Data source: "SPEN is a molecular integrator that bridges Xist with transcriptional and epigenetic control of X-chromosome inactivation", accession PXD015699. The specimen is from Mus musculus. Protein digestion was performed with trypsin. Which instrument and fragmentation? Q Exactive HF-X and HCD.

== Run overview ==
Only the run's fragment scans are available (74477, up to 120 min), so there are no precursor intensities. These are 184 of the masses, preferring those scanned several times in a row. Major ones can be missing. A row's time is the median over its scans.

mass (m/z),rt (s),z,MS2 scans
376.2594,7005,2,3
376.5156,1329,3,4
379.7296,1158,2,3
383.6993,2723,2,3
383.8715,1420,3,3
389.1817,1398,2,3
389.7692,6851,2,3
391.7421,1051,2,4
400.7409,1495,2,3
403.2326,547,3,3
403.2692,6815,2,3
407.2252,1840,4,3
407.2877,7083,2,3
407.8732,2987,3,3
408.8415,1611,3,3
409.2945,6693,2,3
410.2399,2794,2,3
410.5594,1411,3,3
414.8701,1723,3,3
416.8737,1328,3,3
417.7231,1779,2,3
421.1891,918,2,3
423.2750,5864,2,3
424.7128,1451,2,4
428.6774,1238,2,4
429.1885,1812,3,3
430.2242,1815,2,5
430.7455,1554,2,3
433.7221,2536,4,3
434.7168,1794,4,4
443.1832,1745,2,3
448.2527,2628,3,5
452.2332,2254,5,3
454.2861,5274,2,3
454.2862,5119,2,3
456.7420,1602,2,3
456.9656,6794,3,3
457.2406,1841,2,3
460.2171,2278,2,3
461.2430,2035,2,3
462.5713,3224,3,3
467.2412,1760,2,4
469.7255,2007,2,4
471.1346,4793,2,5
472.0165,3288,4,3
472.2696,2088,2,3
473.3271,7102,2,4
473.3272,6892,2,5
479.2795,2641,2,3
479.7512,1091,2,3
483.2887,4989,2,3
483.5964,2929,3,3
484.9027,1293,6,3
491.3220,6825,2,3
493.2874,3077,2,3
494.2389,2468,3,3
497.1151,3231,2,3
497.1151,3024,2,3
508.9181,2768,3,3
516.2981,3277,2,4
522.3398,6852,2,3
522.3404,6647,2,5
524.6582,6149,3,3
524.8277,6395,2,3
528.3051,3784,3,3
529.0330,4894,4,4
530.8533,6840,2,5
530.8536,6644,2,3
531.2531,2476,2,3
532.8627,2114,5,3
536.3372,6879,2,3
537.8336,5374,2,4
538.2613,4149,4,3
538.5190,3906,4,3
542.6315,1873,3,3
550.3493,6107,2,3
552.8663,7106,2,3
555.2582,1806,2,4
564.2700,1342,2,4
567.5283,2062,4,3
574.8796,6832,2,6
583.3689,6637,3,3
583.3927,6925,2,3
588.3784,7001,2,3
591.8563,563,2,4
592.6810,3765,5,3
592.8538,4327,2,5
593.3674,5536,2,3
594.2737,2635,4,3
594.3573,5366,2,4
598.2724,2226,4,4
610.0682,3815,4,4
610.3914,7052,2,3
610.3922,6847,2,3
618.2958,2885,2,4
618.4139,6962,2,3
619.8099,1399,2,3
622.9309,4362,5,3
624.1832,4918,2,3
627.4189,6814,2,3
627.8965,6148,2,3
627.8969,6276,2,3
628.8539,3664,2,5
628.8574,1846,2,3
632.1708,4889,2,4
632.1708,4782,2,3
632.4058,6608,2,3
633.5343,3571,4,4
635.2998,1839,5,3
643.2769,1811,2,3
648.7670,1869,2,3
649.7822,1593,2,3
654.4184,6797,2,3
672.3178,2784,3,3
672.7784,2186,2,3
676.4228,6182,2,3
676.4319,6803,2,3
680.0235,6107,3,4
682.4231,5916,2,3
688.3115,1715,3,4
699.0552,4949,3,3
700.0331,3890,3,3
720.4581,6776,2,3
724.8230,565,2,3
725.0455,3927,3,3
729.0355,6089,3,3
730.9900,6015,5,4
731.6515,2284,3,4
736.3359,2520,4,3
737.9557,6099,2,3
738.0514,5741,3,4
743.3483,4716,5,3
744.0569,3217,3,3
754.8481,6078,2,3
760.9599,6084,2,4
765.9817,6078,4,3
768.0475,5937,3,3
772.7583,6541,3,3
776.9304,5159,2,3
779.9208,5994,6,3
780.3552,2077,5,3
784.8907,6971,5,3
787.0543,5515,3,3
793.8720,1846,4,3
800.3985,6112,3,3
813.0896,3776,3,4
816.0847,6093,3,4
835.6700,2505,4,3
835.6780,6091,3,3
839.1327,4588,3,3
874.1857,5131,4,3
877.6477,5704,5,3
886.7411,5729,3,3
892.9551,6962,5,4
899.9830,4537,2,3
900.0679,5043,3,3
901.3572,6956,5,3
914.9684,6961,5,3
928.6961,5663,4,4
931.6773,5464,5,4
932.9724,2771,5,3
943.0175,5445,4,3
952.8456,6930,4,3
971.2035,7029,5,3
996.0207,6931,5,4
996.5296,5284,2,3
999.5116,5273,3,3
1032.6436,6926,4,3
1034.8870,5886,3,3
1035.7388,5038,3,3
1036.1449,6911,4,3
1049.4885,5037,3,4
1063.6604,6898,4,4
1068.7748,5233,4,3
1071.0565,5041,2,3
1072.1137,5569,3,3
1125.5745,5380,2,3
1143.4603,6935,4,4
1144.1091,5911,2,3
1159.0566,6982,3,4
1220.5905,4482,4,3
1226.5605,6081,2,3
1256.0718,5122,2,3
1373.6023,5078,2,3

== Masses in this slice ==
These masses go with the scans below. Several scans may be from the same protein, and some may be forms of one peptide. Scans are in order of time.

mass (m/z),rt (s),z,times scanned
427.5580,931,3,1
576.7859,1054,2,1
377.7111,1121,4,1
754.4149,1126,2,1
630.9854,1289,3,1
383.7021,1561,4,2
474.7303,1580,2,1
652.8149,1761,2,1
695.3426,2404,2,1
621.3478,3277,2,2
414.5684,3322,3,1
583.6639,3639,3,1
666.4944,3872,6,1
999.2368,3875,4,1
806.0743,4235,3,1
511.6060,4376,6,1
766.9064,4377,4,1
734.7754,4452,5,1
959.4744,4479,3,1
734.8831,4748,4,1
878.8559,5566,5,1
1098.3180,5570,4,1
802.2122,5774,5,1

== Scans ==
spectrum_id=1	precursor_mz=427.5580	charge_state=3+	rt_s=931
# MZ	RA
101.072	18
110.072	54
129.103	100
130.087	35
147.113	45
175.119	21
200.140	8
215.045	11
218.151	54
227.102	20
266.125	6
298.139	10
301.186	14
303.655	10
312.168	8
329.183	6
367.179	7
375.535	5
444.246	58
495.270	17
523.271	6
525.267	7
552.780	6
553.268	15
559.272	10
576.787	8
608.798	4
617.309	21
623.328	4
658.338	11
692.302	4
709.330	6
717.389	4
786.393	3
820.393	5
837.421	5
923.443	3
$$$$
Marked peaks:
101.072 → Imm-Q
110.072 → Imm-H
129.103 → y1-H2O
130.087 → y1-NH3
147.113 → y1
200.140 → y2-H2O
218.151 → y2
227.102 → int. PE
266.125 → int. QH
298.139 → int. PEA
303.655 → b5-NH3(2+)
312.168 → b5(2+)
329.183 → y3-H2O
444.246 → y4
495.270 → b4
559.272 → y5
576.787 → y10(2+)
623.328 → b5
658.338 → y6
786.393 → y7
820.393 → b7-NH3
837.421 → b7
Leading candidate: KTQHQVDPEAK, probability 0.99
Source protein: RING-type E3 ubiquitin-protein ligase PPIL2 (Ppil2, Q9D787)

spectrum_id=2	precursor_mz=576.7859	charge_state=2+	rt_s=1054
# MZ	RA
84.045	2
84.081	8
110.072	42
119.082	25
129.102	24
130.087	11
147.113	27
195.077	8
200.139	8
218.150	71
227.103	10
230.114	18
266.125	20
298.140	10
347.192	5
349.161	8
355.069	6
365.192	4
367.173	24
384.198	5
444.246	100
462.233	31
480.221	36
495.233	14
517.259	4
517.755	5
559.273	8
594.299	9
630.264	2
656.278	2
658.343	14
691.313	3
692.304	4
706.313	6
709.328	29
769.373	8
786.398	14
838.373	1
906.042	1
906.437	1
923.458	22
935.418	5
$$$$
Relative to scan 1, this peptide measures about 128.09 Da lighter. Shared peaks include that scan's y1, y2, y4, y5, y6 and y7. Moved by the same mass: scan 1's b4 to 367.173 (b3 here), b5 to 495.233 (b4 here), b7 to 709.328 (b6 here).
Marked peaks:
84.045 → Imm-E-H2O
84.081 → Imm-K-NH3
110.072 → Imm-H
129.102 → y1-H2O
130.087 → y1-NH3
147.113 → y1
200.139 → y2-H2O
218.150 → y2
227.103 → int. PE
230.114 → b2
266.125 → int. QH
298.140 → int. PEA
347.192 → y3
349.161 → b3-H2O
365.192 → int. HQV
367.173 → b3
444.246 → y4
462.233 → y8(2+)
480.221 → int. HQVD
495.233 → b4
517.259 → y9-H2O(2+)
517.755 → y9-NH3(2+)
559.273 → y5
594.299 → b5
658.343 → y6
691.313 → b6-H2O
692.304 → b6-NH3
709.328 → b6
769.373 → y7-NH3
786.398 → y7
906.437 → y8-NH3
923.458 → y8
935.418 → b8
Leading candidate: TQHQVDPEAK, probability 0.99
Source protein: RING-type E3 ubiquitin-protein ligase PPIL2 (Ppil2, Q9D787)

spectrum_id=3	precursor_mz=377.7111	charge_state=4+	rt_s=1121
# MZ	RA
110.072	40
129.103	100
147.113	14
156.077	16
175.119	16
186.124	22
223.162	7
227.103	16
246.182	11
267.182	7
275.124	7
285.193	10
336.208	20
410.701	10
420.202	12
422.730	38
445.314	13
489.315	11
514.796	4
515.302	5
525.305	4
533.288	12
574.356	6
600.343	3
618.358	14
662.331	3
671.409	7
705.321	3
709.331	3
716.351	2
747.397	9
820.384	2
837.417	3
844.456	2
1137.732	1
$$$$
Relative to scan 1, the neutral mass is about 227.16 Da heavier. Shared peaks include scan 1's b7 and y1. Moved by the same mass: that scan's y2 to 445.314 (y4 here), y4 to 671.409 (y6 here).
Marked peaks:
110.072 → Imm-H
129.103 → y1-H2O
147.113 → y1
223.162 → y4(2+)
246.182 → y2
336.208 → y6(2+)
410.701 → b7-NH3(2+)
445.314 → y4
525.305 → int. PEAKV
574.356 → y5
671.409 → y6
837.417 → b7
Leading candidate: KTQHQVDPEAKVK, probability 0.90
Source protein: RING-type E3 ubiquitin-protein ligase PPIL2 (Ppil2, Q9D787)

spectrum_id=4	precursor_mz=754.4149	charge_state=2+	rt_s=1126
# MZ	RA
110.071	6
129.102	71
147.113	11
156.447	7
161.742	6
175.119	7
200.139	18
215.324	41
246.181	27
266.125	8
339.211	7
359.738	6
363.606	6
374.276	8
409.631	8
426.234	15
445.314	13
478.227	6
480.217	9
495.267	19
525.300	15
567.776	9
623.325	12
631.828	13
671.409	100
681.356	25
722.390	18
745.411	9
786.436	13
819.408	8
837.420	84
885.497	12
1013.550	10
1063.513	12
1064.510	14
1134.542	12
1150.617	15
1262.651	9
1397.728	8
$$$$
Same neutral mass as scan 3, in a different charge state and at about the same time. The peaks in common include scan 3's b7, y1, y2, y4 and y6.
Marked peaks:
110.071 → Imm-H
129.102 → y1-H2O
147.113 → y1
200.139 → int. AK
246.181 → y2
266.125 → int. QH
374.276 → y3
426.234 → int. PEAK
445.314 → y4
480.217 → int. HQVD
495.267 → b4
525.300 → int. PEAKV
567.776 → b10(2+)
623.325 → b5
631.828 → b11(2+)
671.409 → y6
681.356 → b12(2+)
722.390 → b6
745.411 → precursor-H2O(2+)
786.436 → y7
819.408 → b7-H2O
837.420 → b7
885.497 → y8
1013.550 → y9
1063.513 → b9
1064.510 → b9+i
1134.542 → b10
1150.617 → y10
1262.651 → b11
Leading candidate: KTQHQVDPEAKVK, probability 0.99
Source protein: RING-type E3 ubiquitin-protein ligase PPIL2 (Ppil2, Q9D787)

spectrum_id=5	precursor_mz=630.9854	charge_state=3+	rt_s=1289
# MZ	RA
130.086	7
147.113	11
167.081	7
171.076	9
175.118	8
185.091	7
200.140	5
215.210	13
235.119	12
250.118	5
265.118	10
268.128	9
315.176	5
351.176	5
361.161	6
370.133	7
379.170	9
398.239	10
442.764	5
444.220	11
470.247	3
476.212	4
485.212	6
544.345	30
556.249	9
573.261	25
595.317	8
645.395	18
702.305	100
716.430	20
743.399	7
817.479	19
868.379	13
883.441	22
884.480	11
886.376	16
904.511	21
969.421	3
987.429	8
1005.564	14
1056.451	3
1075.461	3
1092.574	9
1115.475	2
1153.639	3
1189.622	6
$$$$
Marked peaks:
130.086 → y1-NH3
147.113 → y1
167.081 → int. PS-H2O
185.091 → int. PS
200.140 → int. AK
315.176 → b3
398.239 → int. PTAK
444.220 → b4
485.212 → b9-H2O(2+)
544.345 → y5
573.261 → b5
595.317 → y12(2+)
645.395 → y6
702.305 → b6
716.430 → y7
817.479 → y8
868.379 → b8-H2O
886.376 → b8
904.511 → y9
969.421 → b9-H2O
987.429 → b9
1005.564 → y10
1056.451 → b10-H2O
1092.574 → y11
1189.622 → y12
Leading candidate: RSAEEEPSTSTATPTAKK, probability 0.99
Source protein: RING-type E3 ubiquitin-protein ligase PPIL2 (Ppil2, Q9D787)

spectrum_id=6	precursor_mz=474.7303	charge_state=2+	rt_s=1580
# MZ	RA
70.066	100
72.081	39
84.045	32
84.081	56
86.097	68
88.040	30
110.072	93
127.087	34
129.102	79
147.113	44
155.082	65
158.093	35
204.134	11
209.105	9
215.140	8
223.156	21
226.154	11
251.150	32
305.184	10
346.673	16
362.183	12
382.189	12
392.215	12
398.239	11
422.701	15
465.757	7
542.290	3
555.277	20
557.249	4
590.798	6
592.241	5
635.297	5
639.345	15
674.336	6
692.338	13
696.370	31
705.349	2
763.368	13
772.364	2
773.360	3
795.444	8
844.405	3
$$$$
Marked peaks:
84.081 → Imm-K-NH3
110.072 → Imm-H
129.102 → y1-H2O
147.113 → y1
158.093 → a2
204.134 → y2
305.184 → y3
346.673 → y6(2+)
382.189 → y7(2+)
392.215 → y4
555.277 → y5
557.249 → b5
674.336 → y6-H2O
692.338 → y6
763.368 → y7
Leading candidate: NAAHYSTGK, probability 0.99
Source protein: RING-type E3 ubiquitin-protein ligase PPIL2 (Ppil2, Q9D787)

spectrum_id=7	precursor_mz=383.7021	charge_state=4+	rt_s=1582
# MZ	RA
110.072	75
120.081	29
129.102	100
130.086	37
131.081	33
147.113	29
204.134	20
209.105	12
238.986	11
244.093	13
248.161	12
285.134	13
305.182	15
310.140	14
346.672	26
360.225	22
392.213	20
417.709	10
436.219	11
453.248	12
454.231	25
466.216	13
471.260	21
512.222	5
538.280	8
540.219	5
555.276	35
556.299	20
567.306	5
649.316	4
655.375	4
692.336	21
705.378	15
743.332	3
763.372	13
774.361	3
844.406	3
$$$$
Relative to scan 6, the neutral mass is about 583.33 Da heavier. Shared peaks include scan 6's y1, y2, y3, y4, y5, y6, y6(2+) and y7.
Marked peaks:
110.072 → Imm-H
129.102 → y1-H2O
130.086 → y1-NH3
147.113 → y1
204.134 → y2
209.105 → int. AH
244.093 → int. DQ
305.182 → y3
346.672 → y6(2+)
392.213 → y4
417.709 → y8(2+)
453.248 → b4-H2O
454.231 → b4-NH3
466.216 → y9-NH3(2+)
471.260 → b4
555.276 → y5
692.336 → y6
763.372 → y7
Leading candidate: KVDQLNAAHYSTGK, probability 0.99
Source protein: RING-type E3 ubiquitin-protein ligase PPIL2 (Ppil2, Q9D787)

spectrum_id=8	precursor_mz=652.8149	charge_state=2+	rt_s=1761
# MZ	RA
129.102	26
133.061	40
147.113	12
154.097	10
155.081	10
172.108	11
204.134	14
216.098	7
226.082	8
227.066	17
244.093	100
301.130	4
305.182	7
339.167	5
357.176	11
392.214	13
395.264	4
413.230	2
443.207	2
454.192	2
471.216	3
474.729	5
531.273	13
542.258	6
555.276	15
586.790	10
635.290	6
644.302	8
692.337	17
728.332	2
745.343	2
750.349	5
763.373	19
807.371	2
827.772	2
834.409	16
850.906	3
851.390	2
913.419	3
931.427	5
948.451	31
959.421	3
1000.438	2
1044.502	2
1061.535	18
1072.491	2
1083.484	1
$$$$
Compared with scan 7, the neutral mass is about 227.16 Da lighter. The peaks in common include that scan's y1, y2, y3, y4, y5, y6 and y7. Shifted by that mass: scan 7's b4 to 244.093 (b2 here).
Marked peaks:
129.102 → y1-H2O
147.113 → y1
204.134 → y2
216.098 → a2
226.082 → b2-H2O
227.066 → b2-NH3
244.093 → b2
301.130 → int. HY
305.182 → y3
339.167 → b3-H2O
357.176 → b3
392.214 → y4
443.207 → int. AAHY
454.192 → b4-NH3
471.216 → b4
474.729 → y9(2+)
531.273 → y10(2+)
542.258 → b5
555.276 → y5
586.790 → y11-NH3(2+)
644.302 → precursor-NH3(2+)
692.337 → y6
750.349 → b7
763.373 → y7
834.409 → y8
913.419 → b8
931.427 → y9-NH3
948.451 → y9
1000.438 → b9
1044.502 → y10-NH3
1061.535 → y10
1083.484 → b10-H2O
Leading candidate: DQLNAAHYSTGK, probability 0.99
Source protein: RING-type E3 ubiquitin-protein ligase PPIL2 (Ppil2, Q9D787)

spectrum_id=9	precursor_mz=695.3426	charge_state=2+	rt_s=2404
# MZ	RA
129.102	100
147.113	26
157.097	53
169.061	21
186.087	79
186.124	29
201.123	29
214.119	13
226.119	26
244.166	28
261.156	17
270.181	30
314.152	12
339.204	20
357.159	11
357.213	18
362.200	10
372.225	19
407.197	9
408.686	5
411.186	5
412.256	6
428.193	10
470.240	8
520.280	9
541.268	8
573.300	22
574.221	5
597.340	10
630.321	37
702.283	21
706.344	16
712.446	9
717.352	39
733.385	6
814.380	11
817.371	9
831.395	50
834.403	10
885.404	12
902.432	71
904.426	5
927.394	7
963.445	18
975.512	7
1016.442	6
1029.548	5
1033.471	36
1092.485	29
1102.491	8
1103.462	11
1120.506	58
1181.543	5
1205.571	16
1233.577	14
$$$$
Marked peaks:
129.102 → a2
147.113 → y1
157.097 → b2
201.123 → int. LS
261.156 → y2
270.181 → b3
339.204 → b4-H2O
357.213 → b4
362.200 → y3
407.197 → y8-H2O(2+)
470.240 → b5-H2O
573.300 → y5
630.321 → y6
717.352 → y7
831.395 → y8
885.404 → y9-NH3
902.432 → y9
1016.442 → y10-NH3
1033.471 → y10
1102.491 → y11-H2O
1120.506 → y11
1233.577 → y12
Leading candidate: GVLSMANSGPNTNK, probability 0.99
Source protein: RING-type E3 ubiquitin-protein ligase PPIL2 (Ppil2, Q9D787)
Probable co-eluting peptide: GQIEEQGELMEK, charge 2, m/z 695.83; its peaks: b2 186.087, y4 520.280, y6 706.344, y7 834.403, y8 963.445, y9 1092.485, y10 1205.571

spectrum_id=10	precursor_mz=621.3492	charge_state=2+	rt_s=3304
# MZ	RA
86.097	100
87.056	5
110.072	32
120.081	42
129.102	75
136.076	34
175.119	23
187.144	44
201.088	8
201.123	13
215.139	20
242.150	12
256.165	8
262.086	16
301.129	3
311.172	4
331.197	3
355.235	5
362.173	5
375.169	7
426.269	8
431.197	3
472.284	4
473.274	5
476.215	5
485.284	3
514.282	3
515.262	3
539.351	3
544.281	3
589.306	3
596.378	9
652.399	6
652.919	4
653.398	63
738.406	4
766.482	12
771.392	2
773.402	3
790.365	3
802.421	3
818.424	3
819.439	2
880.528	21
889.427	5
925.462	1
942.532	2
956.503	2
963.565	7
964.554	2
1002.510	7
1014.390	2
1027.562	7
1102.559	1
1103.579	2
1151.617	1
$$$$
Marked peaks:
86.097 → Imm-L/I
87.056 → Imm-N
187.144 → a2
215.139 → b2
242.150 → int. GLA
256.165 → y2
262.086 → int. M[+15.9949]N
355.235 → y3
362.173 → b3
375.169 → int. LM[+15.9949]N
426.269 → y4
476.215 → b4
514.282 → y10(2+)
539.351 → y5
589.306 → b5
596.378 → y6
653.398 → y7
766.482 → y8
880.528 → y9
963.565 → y10-CH4SO
1027.562 → y10
Leading candidate: TLM[+15.9949]NLGGLAVAR[+10.0083], probability 0.99
Source protein: Transgelin-2 (Tagln2, Q9WVA4)

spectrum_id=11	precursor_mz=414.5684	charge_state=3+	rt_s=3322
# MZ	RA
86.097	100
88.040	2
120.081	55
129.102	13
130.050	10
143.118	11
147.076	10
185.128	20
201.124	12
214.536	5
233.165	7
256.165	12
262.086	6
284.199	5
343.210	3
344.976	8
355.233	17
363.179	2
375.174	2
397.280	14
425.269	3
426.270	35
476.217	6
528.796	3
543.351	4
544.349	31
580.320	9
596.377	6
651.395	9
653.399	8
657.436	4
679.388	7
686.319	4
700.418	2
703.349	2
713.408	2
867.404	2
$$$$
Same neutral mass as scan 10, at another charge and at about the same time. The peaks in common include that scan's b4, y2, y3, y4, y6 and y7.
Marked peaks:
86.097 → Imm-L/I
185.128 → y1
256.165 → y2
262.086 → int. M[+15.9949]N
284.199 → int. LAV
355.233 → y3
426.270 → y4
476.217 → b4
596.377 → y6
653.399 → y7
686.319 → b7-NH3
703.349 → b7
Leading candidate: TLM[+15.9949]NLGGLAVAR[+10.0083], probability 0.99
Source protein: Transgelin-2 (Tagln2, Q9WVA4)

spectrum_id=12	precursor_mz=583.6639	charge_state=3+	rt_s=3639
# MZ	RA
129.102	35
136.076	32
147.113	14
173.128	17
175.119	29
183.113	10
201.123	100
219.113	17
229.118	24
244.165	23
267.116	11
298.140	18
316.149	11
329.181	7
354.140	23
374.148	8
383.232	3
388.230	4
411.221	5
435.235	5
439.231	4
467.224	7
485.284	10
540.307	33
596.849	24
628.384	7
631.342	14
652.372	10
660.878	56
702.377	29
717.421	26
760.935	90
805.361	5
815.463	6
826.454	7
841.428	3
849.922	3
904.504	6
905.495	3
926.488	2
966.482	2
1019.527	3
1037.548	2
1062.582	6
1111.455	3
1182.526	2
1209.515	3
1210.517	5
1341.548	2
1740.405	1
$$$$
Marked peaks:
175.119 → y1
201.123 → a2
229.118 → b2
298.140 → b3-H2O
316.149 → b3
329.181 → int. SIQ
411.221 → b4-H2O
540.307 → y9(2+)
596.849 → y10(2+)
652.372 → b6-H2O
660.878 → y11(2+)
717.421 → y12(2+)
760.935 → y13(2+)
826.454 → y7
1062.582 → y9-NH3
Leading candidate: DLSIQLPRPNQNVVR, probability 0.99
Source protein: Band 4.1-like protein 4A (Epb41l4a, P52963)

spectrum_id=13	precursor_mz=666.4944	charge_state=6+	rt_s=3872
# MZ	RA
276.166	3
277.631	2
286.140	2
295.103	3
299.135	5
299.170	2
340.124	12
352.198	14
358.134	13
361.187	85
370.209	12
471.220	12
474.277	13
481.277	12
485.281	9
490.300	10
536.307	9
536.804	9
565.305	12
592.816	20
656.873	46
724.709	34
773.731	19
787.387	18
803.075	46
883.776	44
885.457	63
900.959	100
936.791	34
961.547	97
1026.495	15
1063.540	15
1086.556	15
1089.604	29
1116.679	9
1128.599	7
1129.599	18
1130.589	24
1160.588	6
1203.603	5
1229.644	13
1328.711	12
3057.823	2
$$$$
Marked peaks:
299.170 → int. IQG
358.134 → int. QGGD
361.187 → b3
592.816 → y10(2+)
724.709 → y18(3+)
773.731 → y19(3+)
883.776 → y23(3+)
900.959 → y15(2+)
1086.556 → y18(2+)
1203.603 → y20(2+)
Leading candidate: NFVIQGGDPTGTGTGGESFWGKPFKDEFRPNLSHTGR, probability 0.60
Source protein: RING-type E3 ubiquitin-protein ligase PPIL2 (Ppil2, Q9D787), if the peptide is right

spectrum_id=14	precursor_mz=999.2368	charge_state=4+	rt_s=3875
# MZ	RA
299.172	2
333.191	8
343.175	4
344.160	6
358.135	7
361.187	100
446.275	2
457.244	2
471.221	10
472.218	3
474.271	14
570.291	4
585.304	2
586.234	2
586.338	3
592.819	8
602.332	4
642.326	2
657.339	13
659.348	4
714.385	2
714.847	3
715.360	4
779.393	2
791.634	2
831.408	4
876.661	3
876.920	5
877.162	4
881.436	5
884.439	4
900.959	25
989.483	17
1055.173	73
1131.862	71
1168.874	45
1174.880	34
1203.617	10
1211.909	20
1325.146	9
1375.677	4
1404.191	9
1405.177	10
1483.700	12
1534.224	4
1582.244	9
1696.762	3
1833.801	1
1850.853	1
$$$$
Marked peaks:
299.172 → int. IQG
333.191 → y3
343.175 → b3-H2O
344.160 → b3-NH3
358.135 → int. QGGD
361.187 → b3
446.275 → a4
457.244 → b4-NH3
474.271 → b4
585.304 → b5-NH3
592.819 → y10(2+)
602.332 → b5
642.326 → b6-NH3
657.339 → y11(2+)
659.348 → b6
714.847 → y12(2+)
831.408 → b8
900.959 → y15(2+)
1055.173 → y29(3+)
1203.617 → y20(2+)
1211.909 → y34(3+)
1325.146 → y23(2+)
1375.677 → y24(2+)
1404.191 → y25(2+)
1582.244 → y29(2+)
Leading candidate: NFVIQGGDPTGTGTGGESFWGKPFKDEFRPNLSHTGR, probability 0.90
Source protein: RING-type E3 ubiquitin-protein ligase PPIL2 (Ppil2, Q9D787)

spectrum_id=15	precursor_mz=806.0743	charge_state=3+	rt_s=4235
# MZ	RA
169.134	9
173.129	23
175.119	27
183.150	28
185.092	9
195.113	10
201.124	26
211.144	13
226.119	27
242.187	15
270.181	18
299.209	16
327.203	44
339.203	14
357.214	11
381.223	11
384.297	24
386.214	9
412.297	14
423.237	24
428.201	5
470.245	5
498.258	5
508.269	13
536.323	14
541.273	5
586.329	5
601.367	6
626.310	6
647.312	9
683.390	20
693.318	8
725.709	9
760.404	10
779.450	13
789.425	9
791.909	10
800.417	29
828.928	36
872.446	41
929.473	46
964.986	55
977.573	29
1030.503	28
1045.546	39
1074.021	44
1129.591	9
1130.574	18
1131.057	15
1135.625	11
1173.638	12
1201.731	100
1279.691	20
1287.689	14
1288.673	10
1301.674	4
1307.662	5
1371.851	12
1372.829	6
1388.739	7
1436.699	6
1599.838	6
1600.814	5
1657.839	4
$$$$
Relative to scan 9, the neutral mass is about 1026.53 Da heavier. Recurring here: that scan's b3 and b4. Moved by the same mass: that scan's y1 to 1173.638 (y9 here), y2 to 1287.689 (y10 here), y3 to 1388.739 (y11 here), y5 to 1599.838 (y13 here).
Marked peaks:
173.129 → int. LS-CO
175.119 → y1
201.124 → int. LS
242.187 → a3
270.181 → b3
339.203 → b4-H2O
357.214 → b4
423.237 → y3
470.245 → b5-H2O
536.323 → y4
541.273 → b6-H2O
683.390 → y5
791.909 → y13-NH3(2+)
800.417 → y13(2+)
828.928 → y14(2+)
872.446 → y15(2+)
929.473 → y16(2+)
964.986 → y17(2+)
1030.503 → y18(2+)
1045.546 → y8
1074.021 → y19(2+)
1130.574 → y20(2+)
1173.638 → y9
1287.689 → y10
1388.739 → y11
1599.838 → y13
Leading candidate: GVLSMANSGPNTNKSQFFITFR, probability 0.99
Source protein: RING-type E3 ubiquitin-protein ligase PPIL2 (Ppil2, Q9D787)

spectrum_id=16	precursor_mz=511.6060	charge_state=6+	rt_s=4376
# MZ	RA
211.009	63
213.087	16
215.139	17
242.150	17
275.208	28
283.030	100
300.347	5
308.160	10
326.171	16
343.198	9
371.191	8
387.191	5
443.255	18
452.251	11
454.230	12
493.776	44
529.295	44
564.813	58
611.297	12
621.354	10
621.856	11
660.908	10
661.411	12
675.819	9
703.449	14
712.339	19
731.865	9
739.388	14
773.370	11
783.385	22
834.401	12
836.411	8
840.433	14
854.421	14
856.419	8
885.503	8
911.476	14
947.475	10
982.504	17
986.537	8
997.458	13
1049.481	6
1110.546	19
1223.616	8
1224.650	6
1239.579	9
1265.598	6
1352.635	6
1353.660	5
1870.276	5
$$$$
Marked peaks:
213.087 → b2-H2O
242.150 → y4-H2O(2+)
275.208 → y2
326.171 → b3-H2O
343.198 → int. TLQ
371.191 → int. LQE
443.255 → y7(2+)
452.251 → int. PPEK
454.230 → b4-H2O
493.776 → y8(2+)
529.295 → y9(2+)
564.813 → y10(2+)
621.354 → y11(2+)
621.856 → y11(2+)+i
885.503 → y7
986.537 → y8
Leading candidate: ETLQELYKEFKGDEILAATMRPPEKK, probability 0.60
Source protein: RING-type E3 ubiquitin-protein ligase PPIL2 (Ppil2, Q9D787), if the peptide is right

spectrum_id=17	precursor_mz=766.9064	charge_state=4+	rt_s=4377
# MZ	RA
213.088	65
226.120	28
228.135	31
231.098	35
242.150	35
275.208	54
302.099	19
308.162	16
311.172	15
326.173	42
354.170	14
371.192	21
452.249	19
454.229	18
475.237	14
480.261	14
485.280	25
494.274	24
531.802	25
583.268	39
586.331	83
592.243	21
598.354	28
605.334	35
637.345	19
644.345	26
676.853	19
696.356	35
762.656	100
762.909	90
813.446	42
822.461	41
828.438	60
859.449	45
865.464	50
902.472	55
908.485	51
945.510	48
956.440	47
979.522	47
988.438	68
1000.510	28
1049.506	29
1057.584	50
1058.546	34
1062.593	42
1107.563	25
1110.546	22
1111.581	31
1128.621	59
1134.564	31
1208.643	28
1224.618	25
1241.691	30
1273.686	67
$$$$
Marked peaks:
213.088 → b2-H2O
231.098 → b2
242.150 → y4-H2O(2+)
275.208 → y2
302.099 → int. GDE
326.173 → b3-H2O
371.192 → int. LQE
452.249 → int. PPEK
454.229 → b4-H2O
583.268 → b5-H2O
598.354 → y5
644.345 → y17(3+)
696.356 → b6-H2O
762.656 → precursor-NH3(4+)
762.909 → precursor-NH3(4+)+i
828.438 → y15(2+)
945.510 → y24(3+)
1057.584 → y9
1111.581 → y10-NH3
1128.621 → y10
1134.564 → b9
1241.691 → y11
Leading candidate: ETLQELYKEFKGDEILAATMRPPEKK, probability 0.90
Source protein: RING-type E3 ubiquitin-protein ligase PPIL2 (Ppil2, Q9D787)

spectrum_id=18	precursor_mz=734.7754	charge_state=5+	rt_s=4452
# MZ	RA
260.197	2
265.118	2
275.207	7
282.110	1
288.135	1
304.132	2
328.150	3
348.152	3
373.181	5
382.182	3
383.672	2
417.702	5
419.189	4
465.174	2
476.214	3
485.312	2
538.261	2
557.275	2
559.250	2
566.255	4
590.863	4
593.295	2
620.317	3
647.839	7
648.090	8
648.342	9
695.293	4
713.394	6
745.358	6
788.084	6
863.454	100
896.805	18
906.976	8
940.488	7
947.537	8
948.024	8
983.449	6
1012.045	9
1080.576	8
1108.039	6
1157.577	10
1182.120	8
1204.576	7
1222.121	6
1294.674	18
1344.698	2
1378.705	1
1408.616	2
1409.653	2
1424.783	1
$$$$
Marked peaks:
275.207 → y2
304.132 → int. TAM
328.150 → int. PET
566.255 → int. PETTH
590.863 → y9(2+)
593.295 → b6
788.084 → y20(3+)
863.454 → y22(3+)
947.537 → y16(2+)
983.449 → b10
1012.045 → y17(2+)
1080.576 → y18(2+)
1294.674 → y22(2+)
1409.653 → b14
1424.783 → y11
Leading candidate: VSASFTSTAMVPETTHEAAVIDEDVLRYQFVKK, probability 0.90
Source protein: RING-type E3 ubiquitin-protein ligase PPIL2 (Ppil2, Q9D787)

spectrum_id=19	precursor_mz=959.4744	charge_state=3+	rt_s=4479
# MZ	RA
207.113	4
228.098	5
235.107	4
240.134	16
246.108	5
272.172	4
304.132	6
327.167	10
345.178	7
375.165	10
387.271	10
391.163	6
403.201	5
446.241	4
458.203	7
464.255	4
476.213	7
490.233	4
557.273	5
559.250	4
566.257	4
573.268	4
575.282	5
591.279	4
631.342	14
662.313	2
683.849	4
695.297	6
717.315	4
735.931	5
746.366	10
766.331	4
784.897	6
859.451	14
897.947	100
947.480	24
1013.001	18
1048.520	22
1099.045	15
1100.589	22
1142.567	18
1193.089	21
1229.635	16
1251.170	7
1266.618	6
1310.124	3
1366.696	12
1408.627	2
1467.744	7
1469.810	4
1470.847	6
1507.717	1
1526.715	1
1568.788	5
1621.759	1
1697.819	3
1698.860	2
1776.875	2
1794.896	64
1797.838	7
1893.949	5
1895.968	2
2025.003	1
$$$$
Relative to scan 18, this peptide measures about 793.44 Da lighter. Moved by the same mass, divided by the ion's charge: scan 18's y11 to 631.342 (y5 here), y18(2+) to 683.849 (y12(2+) here), y22(2+) to 897.947 (y16(2+) here).
Marked peaks:
207.113 → int. SF-CO
228.098 → int. SAS-H2O
235.107 → int. SF
240.134 → b3-H2O
246.108 → int. SAS
304.132 → int. TAM
327.167 → b4-H2O
345.178 → b4
387.271 → y3
391.163 → int. STAM
403.201 → int. TAMV
566.257 → int. PETTH
575.282 → b6-H2O
631.342 → y5
662.313 → b7-H2O
683.849 → y12(2+)
695.297 → int. PETTHE
746.366 → y6
784.897 → y14(2+)
859.451 → y7
897.947 → y16(2+)
947.480 → y17(2+)
1013.001 → y18(2+)
1048.520 → y19(2+)
1099.045 → y20(2+)
1100.589 → y10
1142.567 → y21(2+)
1193.089 → y22(2+)
1229.635 → y11
1266.618 → y23(2+)
1310.124 → y24(2+)
1366.696 → y12
1467.744 → y13
1568.788 → y14
1697.819 → y15
1776.875 → y16-H2O
1794.896 → y16
1893.949 → y17
2025.003 → y18
Leading candidate: VSASFTSTAMVPETTHEAAVIDEDVLR, probability 0.99
Source protein: RING-type E3 ubiquitin-protein ligase PPIL2 (Ppil2, Q9D787)

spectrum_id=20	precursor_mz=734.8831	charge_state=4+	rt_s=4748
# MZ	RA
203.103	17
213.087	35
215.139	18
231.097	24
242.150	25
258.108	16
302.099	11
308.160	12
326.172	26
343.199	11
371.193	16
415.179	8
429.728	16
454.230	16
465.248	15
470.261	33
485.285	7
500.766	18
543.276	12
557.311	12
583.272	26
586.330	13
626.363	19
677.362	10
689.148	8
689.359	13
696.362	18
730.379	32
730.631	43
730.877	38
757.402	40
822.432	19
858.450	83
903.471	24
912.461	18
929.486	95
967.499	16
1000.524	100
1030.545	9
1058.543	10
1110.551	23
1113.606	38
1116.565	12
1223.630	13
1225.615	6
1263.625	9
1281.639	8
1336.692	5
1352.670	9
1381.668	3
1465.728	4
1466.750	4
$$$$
Against scan 17, the neutral mass is about 128.09 Da lighter. The peaks in common include scan 17's b2. Moved by the same mass: that scan's y5 to 470.261 (y4 here), y9 to 929.486 (y8 here), y10 to 1000.524 (y9 here), y11 to 1113.606 (y10 here).
Marked peaks:
203.103 → a2
213.087 → b2-H2O
215.139 → int. TL
231.097 → b2
242.150 → int. LQ
258.108 → int. QE
302.099 → int. GDE
326.172 → b3-H2O
343.199 → int. TLQ
371.193 → int. LQE
429.728 → y7(2+)
454.230 → b4-H2O
465.248 → y8(2+)
470.261 → y4
500.766 → y9(2+)
557.311 → y10(2+)
583.272 → b5-H2O
626.363 → y5
677.362 → y23(4+)
696.362 → b6-H2O
730.379 → precursor-H2O(4+)
730.631 → precursor-NH3(4+)
730.877 → precursor-NH3(4+)+i
757.402 → y6
822.432 → y21(3+)
858.450 → y7
912.461 → b15(2+)
929.486 → y8
1000.524 → y9
1030.545 → y18(2+)
1113.606 → y10
1116.565 → b9-H2O
1225.615 → b21-NH3(2+)
1263.625 → b10-H2O
1281.639 → b10
1466.750 → b12
Leading candidate: ETLQELYKEFKGDEILAATMRPPEK, probability 0.99
Source protein: RING-type E3 ubiquitin-protein ligase PPIL2 (Ppil2, Q9D787)

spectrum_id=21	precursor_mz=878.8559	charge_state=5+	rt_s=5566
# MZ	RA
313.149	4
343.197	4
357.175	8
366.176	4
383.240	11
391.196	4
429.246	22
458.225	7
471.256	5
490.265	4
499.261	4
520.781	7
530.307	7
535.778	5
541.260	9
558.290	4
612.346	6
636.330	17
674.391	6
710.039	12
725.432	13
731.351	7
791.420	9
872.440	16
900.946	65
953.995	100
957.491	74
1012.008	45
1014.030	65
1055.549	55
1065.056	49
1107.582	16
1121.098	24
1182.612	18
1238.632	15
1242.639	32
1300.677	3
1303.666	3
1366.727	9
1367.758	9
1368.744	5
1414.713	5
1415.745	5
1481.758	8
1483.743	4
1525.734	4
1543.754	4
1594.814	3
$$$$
Marked peaks:
313.149 → int. PTN
343.197 → int. TLQ
357.175 → int. QDI
383.240 → y3
458.225 → int. TLQD
471.256 → b8(2+)
499.261 → b4
530.307 → y4
535.778 → b9(2+)
541.260 → int. PTNLD
612.346 → b5
636.330 → y16(3+)
710.039 → b18(3+)
725.432 → b6
731.351 → int. PFSRQD
791.420 → y6
900.946 → b15(2+)
953.995 → y16(2+)
957.491 → b16(2+)
1014.030 → b17(2+)
1055.549 → b18-H2O(2+)
1107.582 → y28(3+)
1121.098 → b19(2+)
1182.612 → y20(2+)
1238.632 → y10
1242.639 → b21(2+)
1366.727 → y11
1481.758 → y12
Leading candidate: NLRDLLTDEPFSRQDIITLQDPTNLDKFNVSNFFHVK, probability 0.99
Source protein: RING-type E3 ubiquitin-protein ligase PPIL2 (Ppil2, Q9D787)
Probable co-eluting peptide: TAAFVLAVLSQVEPANK, charge 2, m/z 879.49; its peaks: b4 391.196, y4 429.246, b5 490.265, y5 558.290, b7 674.391

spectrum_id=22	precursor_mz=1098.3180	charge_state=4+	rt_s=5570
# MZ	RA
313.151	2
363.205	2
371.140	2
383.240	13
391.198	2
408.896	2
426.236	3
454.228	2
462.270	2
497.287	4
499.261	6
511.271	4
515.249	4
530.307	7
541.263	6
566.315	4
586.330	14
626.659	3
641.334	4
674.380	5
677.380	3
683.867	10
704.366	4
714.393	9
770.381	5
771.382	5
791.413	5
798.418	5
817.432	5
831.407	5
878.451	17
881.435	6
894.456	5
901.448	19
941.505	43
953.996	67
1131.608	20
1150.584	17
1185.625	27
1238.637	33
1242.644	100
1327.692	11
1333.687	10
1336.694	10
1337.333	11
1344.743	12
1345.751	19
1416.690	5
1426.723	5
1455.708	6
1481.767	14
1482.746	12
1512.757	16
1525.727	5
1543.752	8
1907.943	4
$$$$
The same neutral mass as scan 21, in a different charge state and at about the same time. Shared peaks include that scan's b4, b21(2+), y3, y4, y6, y10, y12 and y16(2+).
Marked peaks:
313.151 → int. PTN
383.240 → y3
391.198 → int. DKF
426.236 → int. PTNL
454.228 → int. LQDP
499.261 → b4
530.307 → y4
541.263 → int. PTNLD
677.380 → y5
683.867 → y11(2+)
791.413 → y6
878.451 → y7
941.505 → b8
953.996 → y16(2+)
1150.584 → y29(3+)
1238.637 → y10
1242.644 → b21(2+)
1336.694 → b34(3+)
1481.767 → y12
1512.757 → b26(2+)
Leading candidate: NLRDLLTDEPFSRQDIITLQDPTNLDKFNVSNFFHVK, probability 0.90
Source protein: RING-type E3 ubiquitin-protein ligase PPIL2 (Ppil2, Q9D787)

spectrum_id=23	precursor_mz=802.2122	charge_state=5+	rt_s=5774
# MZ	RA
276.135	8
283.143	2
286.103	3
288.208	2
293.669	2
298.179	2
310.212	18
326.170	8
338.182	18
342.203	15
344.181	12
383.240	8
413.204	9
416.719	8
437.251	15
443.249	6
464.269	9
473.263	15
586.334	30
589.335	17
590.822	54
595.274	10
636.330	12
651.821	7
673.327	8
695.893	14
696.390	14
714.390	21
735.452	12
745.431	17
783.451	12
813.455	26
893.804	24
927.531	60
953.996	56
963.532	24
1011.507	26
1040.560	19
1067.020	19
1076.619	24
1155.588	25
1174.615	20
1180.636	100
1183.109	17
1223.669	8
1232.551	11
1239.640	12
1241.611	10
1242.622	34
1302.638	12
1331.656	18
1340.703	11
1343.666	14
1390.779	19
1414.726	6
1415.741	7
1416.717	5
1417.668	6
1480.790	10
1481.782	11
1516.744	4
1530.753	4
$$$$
Against scan 21, this peptide measures about 383.22 Da lighter. The peaks in common include that scan's y3, y16(2+) and y16(3+).
Marked peaks:
342.203 → b3
383.240 → y3
443.249 → b4
636.330 → y16(3+)
651.821 → b11(2+)
953.996 → y16(2+)
1011.507 → y17(2+)
1067.020 → y18-NH3(2+)
1302.638 → b11
1417.668 → b12
1530.753 → b13
Leading candidate: DLLTDEPFSRQDIITLQDPTNLDKFNVSNFFHVK, probability 0.90
Source protein: RING-type E3 ubiquitin-protein ligase PPIL2 (Ppil2, Q9D787)

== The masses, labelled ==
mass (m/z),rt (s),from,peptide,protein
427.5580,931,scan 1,KTQHQVDPEAK,Ppil2
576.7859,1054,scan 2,TQHQVDPEAK,Ppil2
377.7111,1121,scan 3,KTQHQVDPEAKVK,Ppil2
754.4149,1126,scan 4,KTQHQVDPEAKVK,Ppil2
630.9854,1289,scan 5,RSAEEEPSTSTATPTAKK,Ppil2
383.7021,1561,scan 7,KVDQLNAAHYSTGK,Ppil2
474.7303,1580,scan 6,NAAHYSTGK,Ppil2
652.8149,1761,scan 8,DQLNAAHYSTGK,Ppil2
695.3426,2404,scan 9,GVLSMANSGPNTNK,Ppil2
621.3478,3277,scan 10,TLM[+15.9949]NLGGLAVAR[+10.0083],Tagln2
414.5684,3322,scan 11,TLM[+15.9949]NLGGLAVAR[+10.0083],Tagln2
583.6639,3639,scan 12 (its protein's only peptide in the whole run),DLSIQLPRPNQNVVR,Epb41l4a (rests on one peptide)
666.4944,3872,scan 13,NFVIQGGDPTGTGTGGESFWGKPFKDEFRPNLSHTGR (uncertain),"Ppil2, if the peptide is right"
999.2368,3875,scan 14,NFVIQGGDPTGTGTGGESFWGKPFKDEFRPNLSHTGR,Ppil2
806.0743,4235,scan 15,GVLSMANSGPNTNKSQFFITFR,Ppil2
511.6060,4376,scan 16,ETLQELYKEFKGDEILAATMRPPEKK (uncertain),"Ppil2, if the peptide is right"
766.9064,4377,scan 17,ETLQELYKEFKGDEILAATMRPPEKK,Ppil2
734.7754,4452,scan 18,VSASFTSTAMVPETTHEAAVIDEDVLRYQFVKK,Ppil2
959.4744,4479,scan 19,VSASFTSTAMVPETTHEAAVIDEDVLR,Ppil2
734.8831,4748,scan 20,ETLQELYKEFKGDEILAATMRPPEK,Ppil2
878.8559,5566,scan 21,NLRDLLTDEPFSRQDIITLQDPTNLDKFNVSNFFHVK,Ppil2
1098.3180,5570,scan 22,NLRDLLTDEPFSRQDIITLQDPTNLDKFNVSNFFHVK,Ppil2
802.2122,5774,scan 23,DLLTDEPFSRQDIITLQDPTNLDKFNVSNFFHVK,Ppil2

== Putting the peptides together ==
- Scans 1, 2, 3, 4, 5, 6, 7, 8, 9, 14, 15, 17, 18, 19, 20, 21, 22 and 23: 16 peptides of RING-type E3 ubiquitin-protein ligase PPIL2 (Ppil2, Q9D787). These scans cover residues 140-176, 206-278, 327-385, 451-463 and 492-509 of its 521 residues. Scans 13 and 16 may belong here too.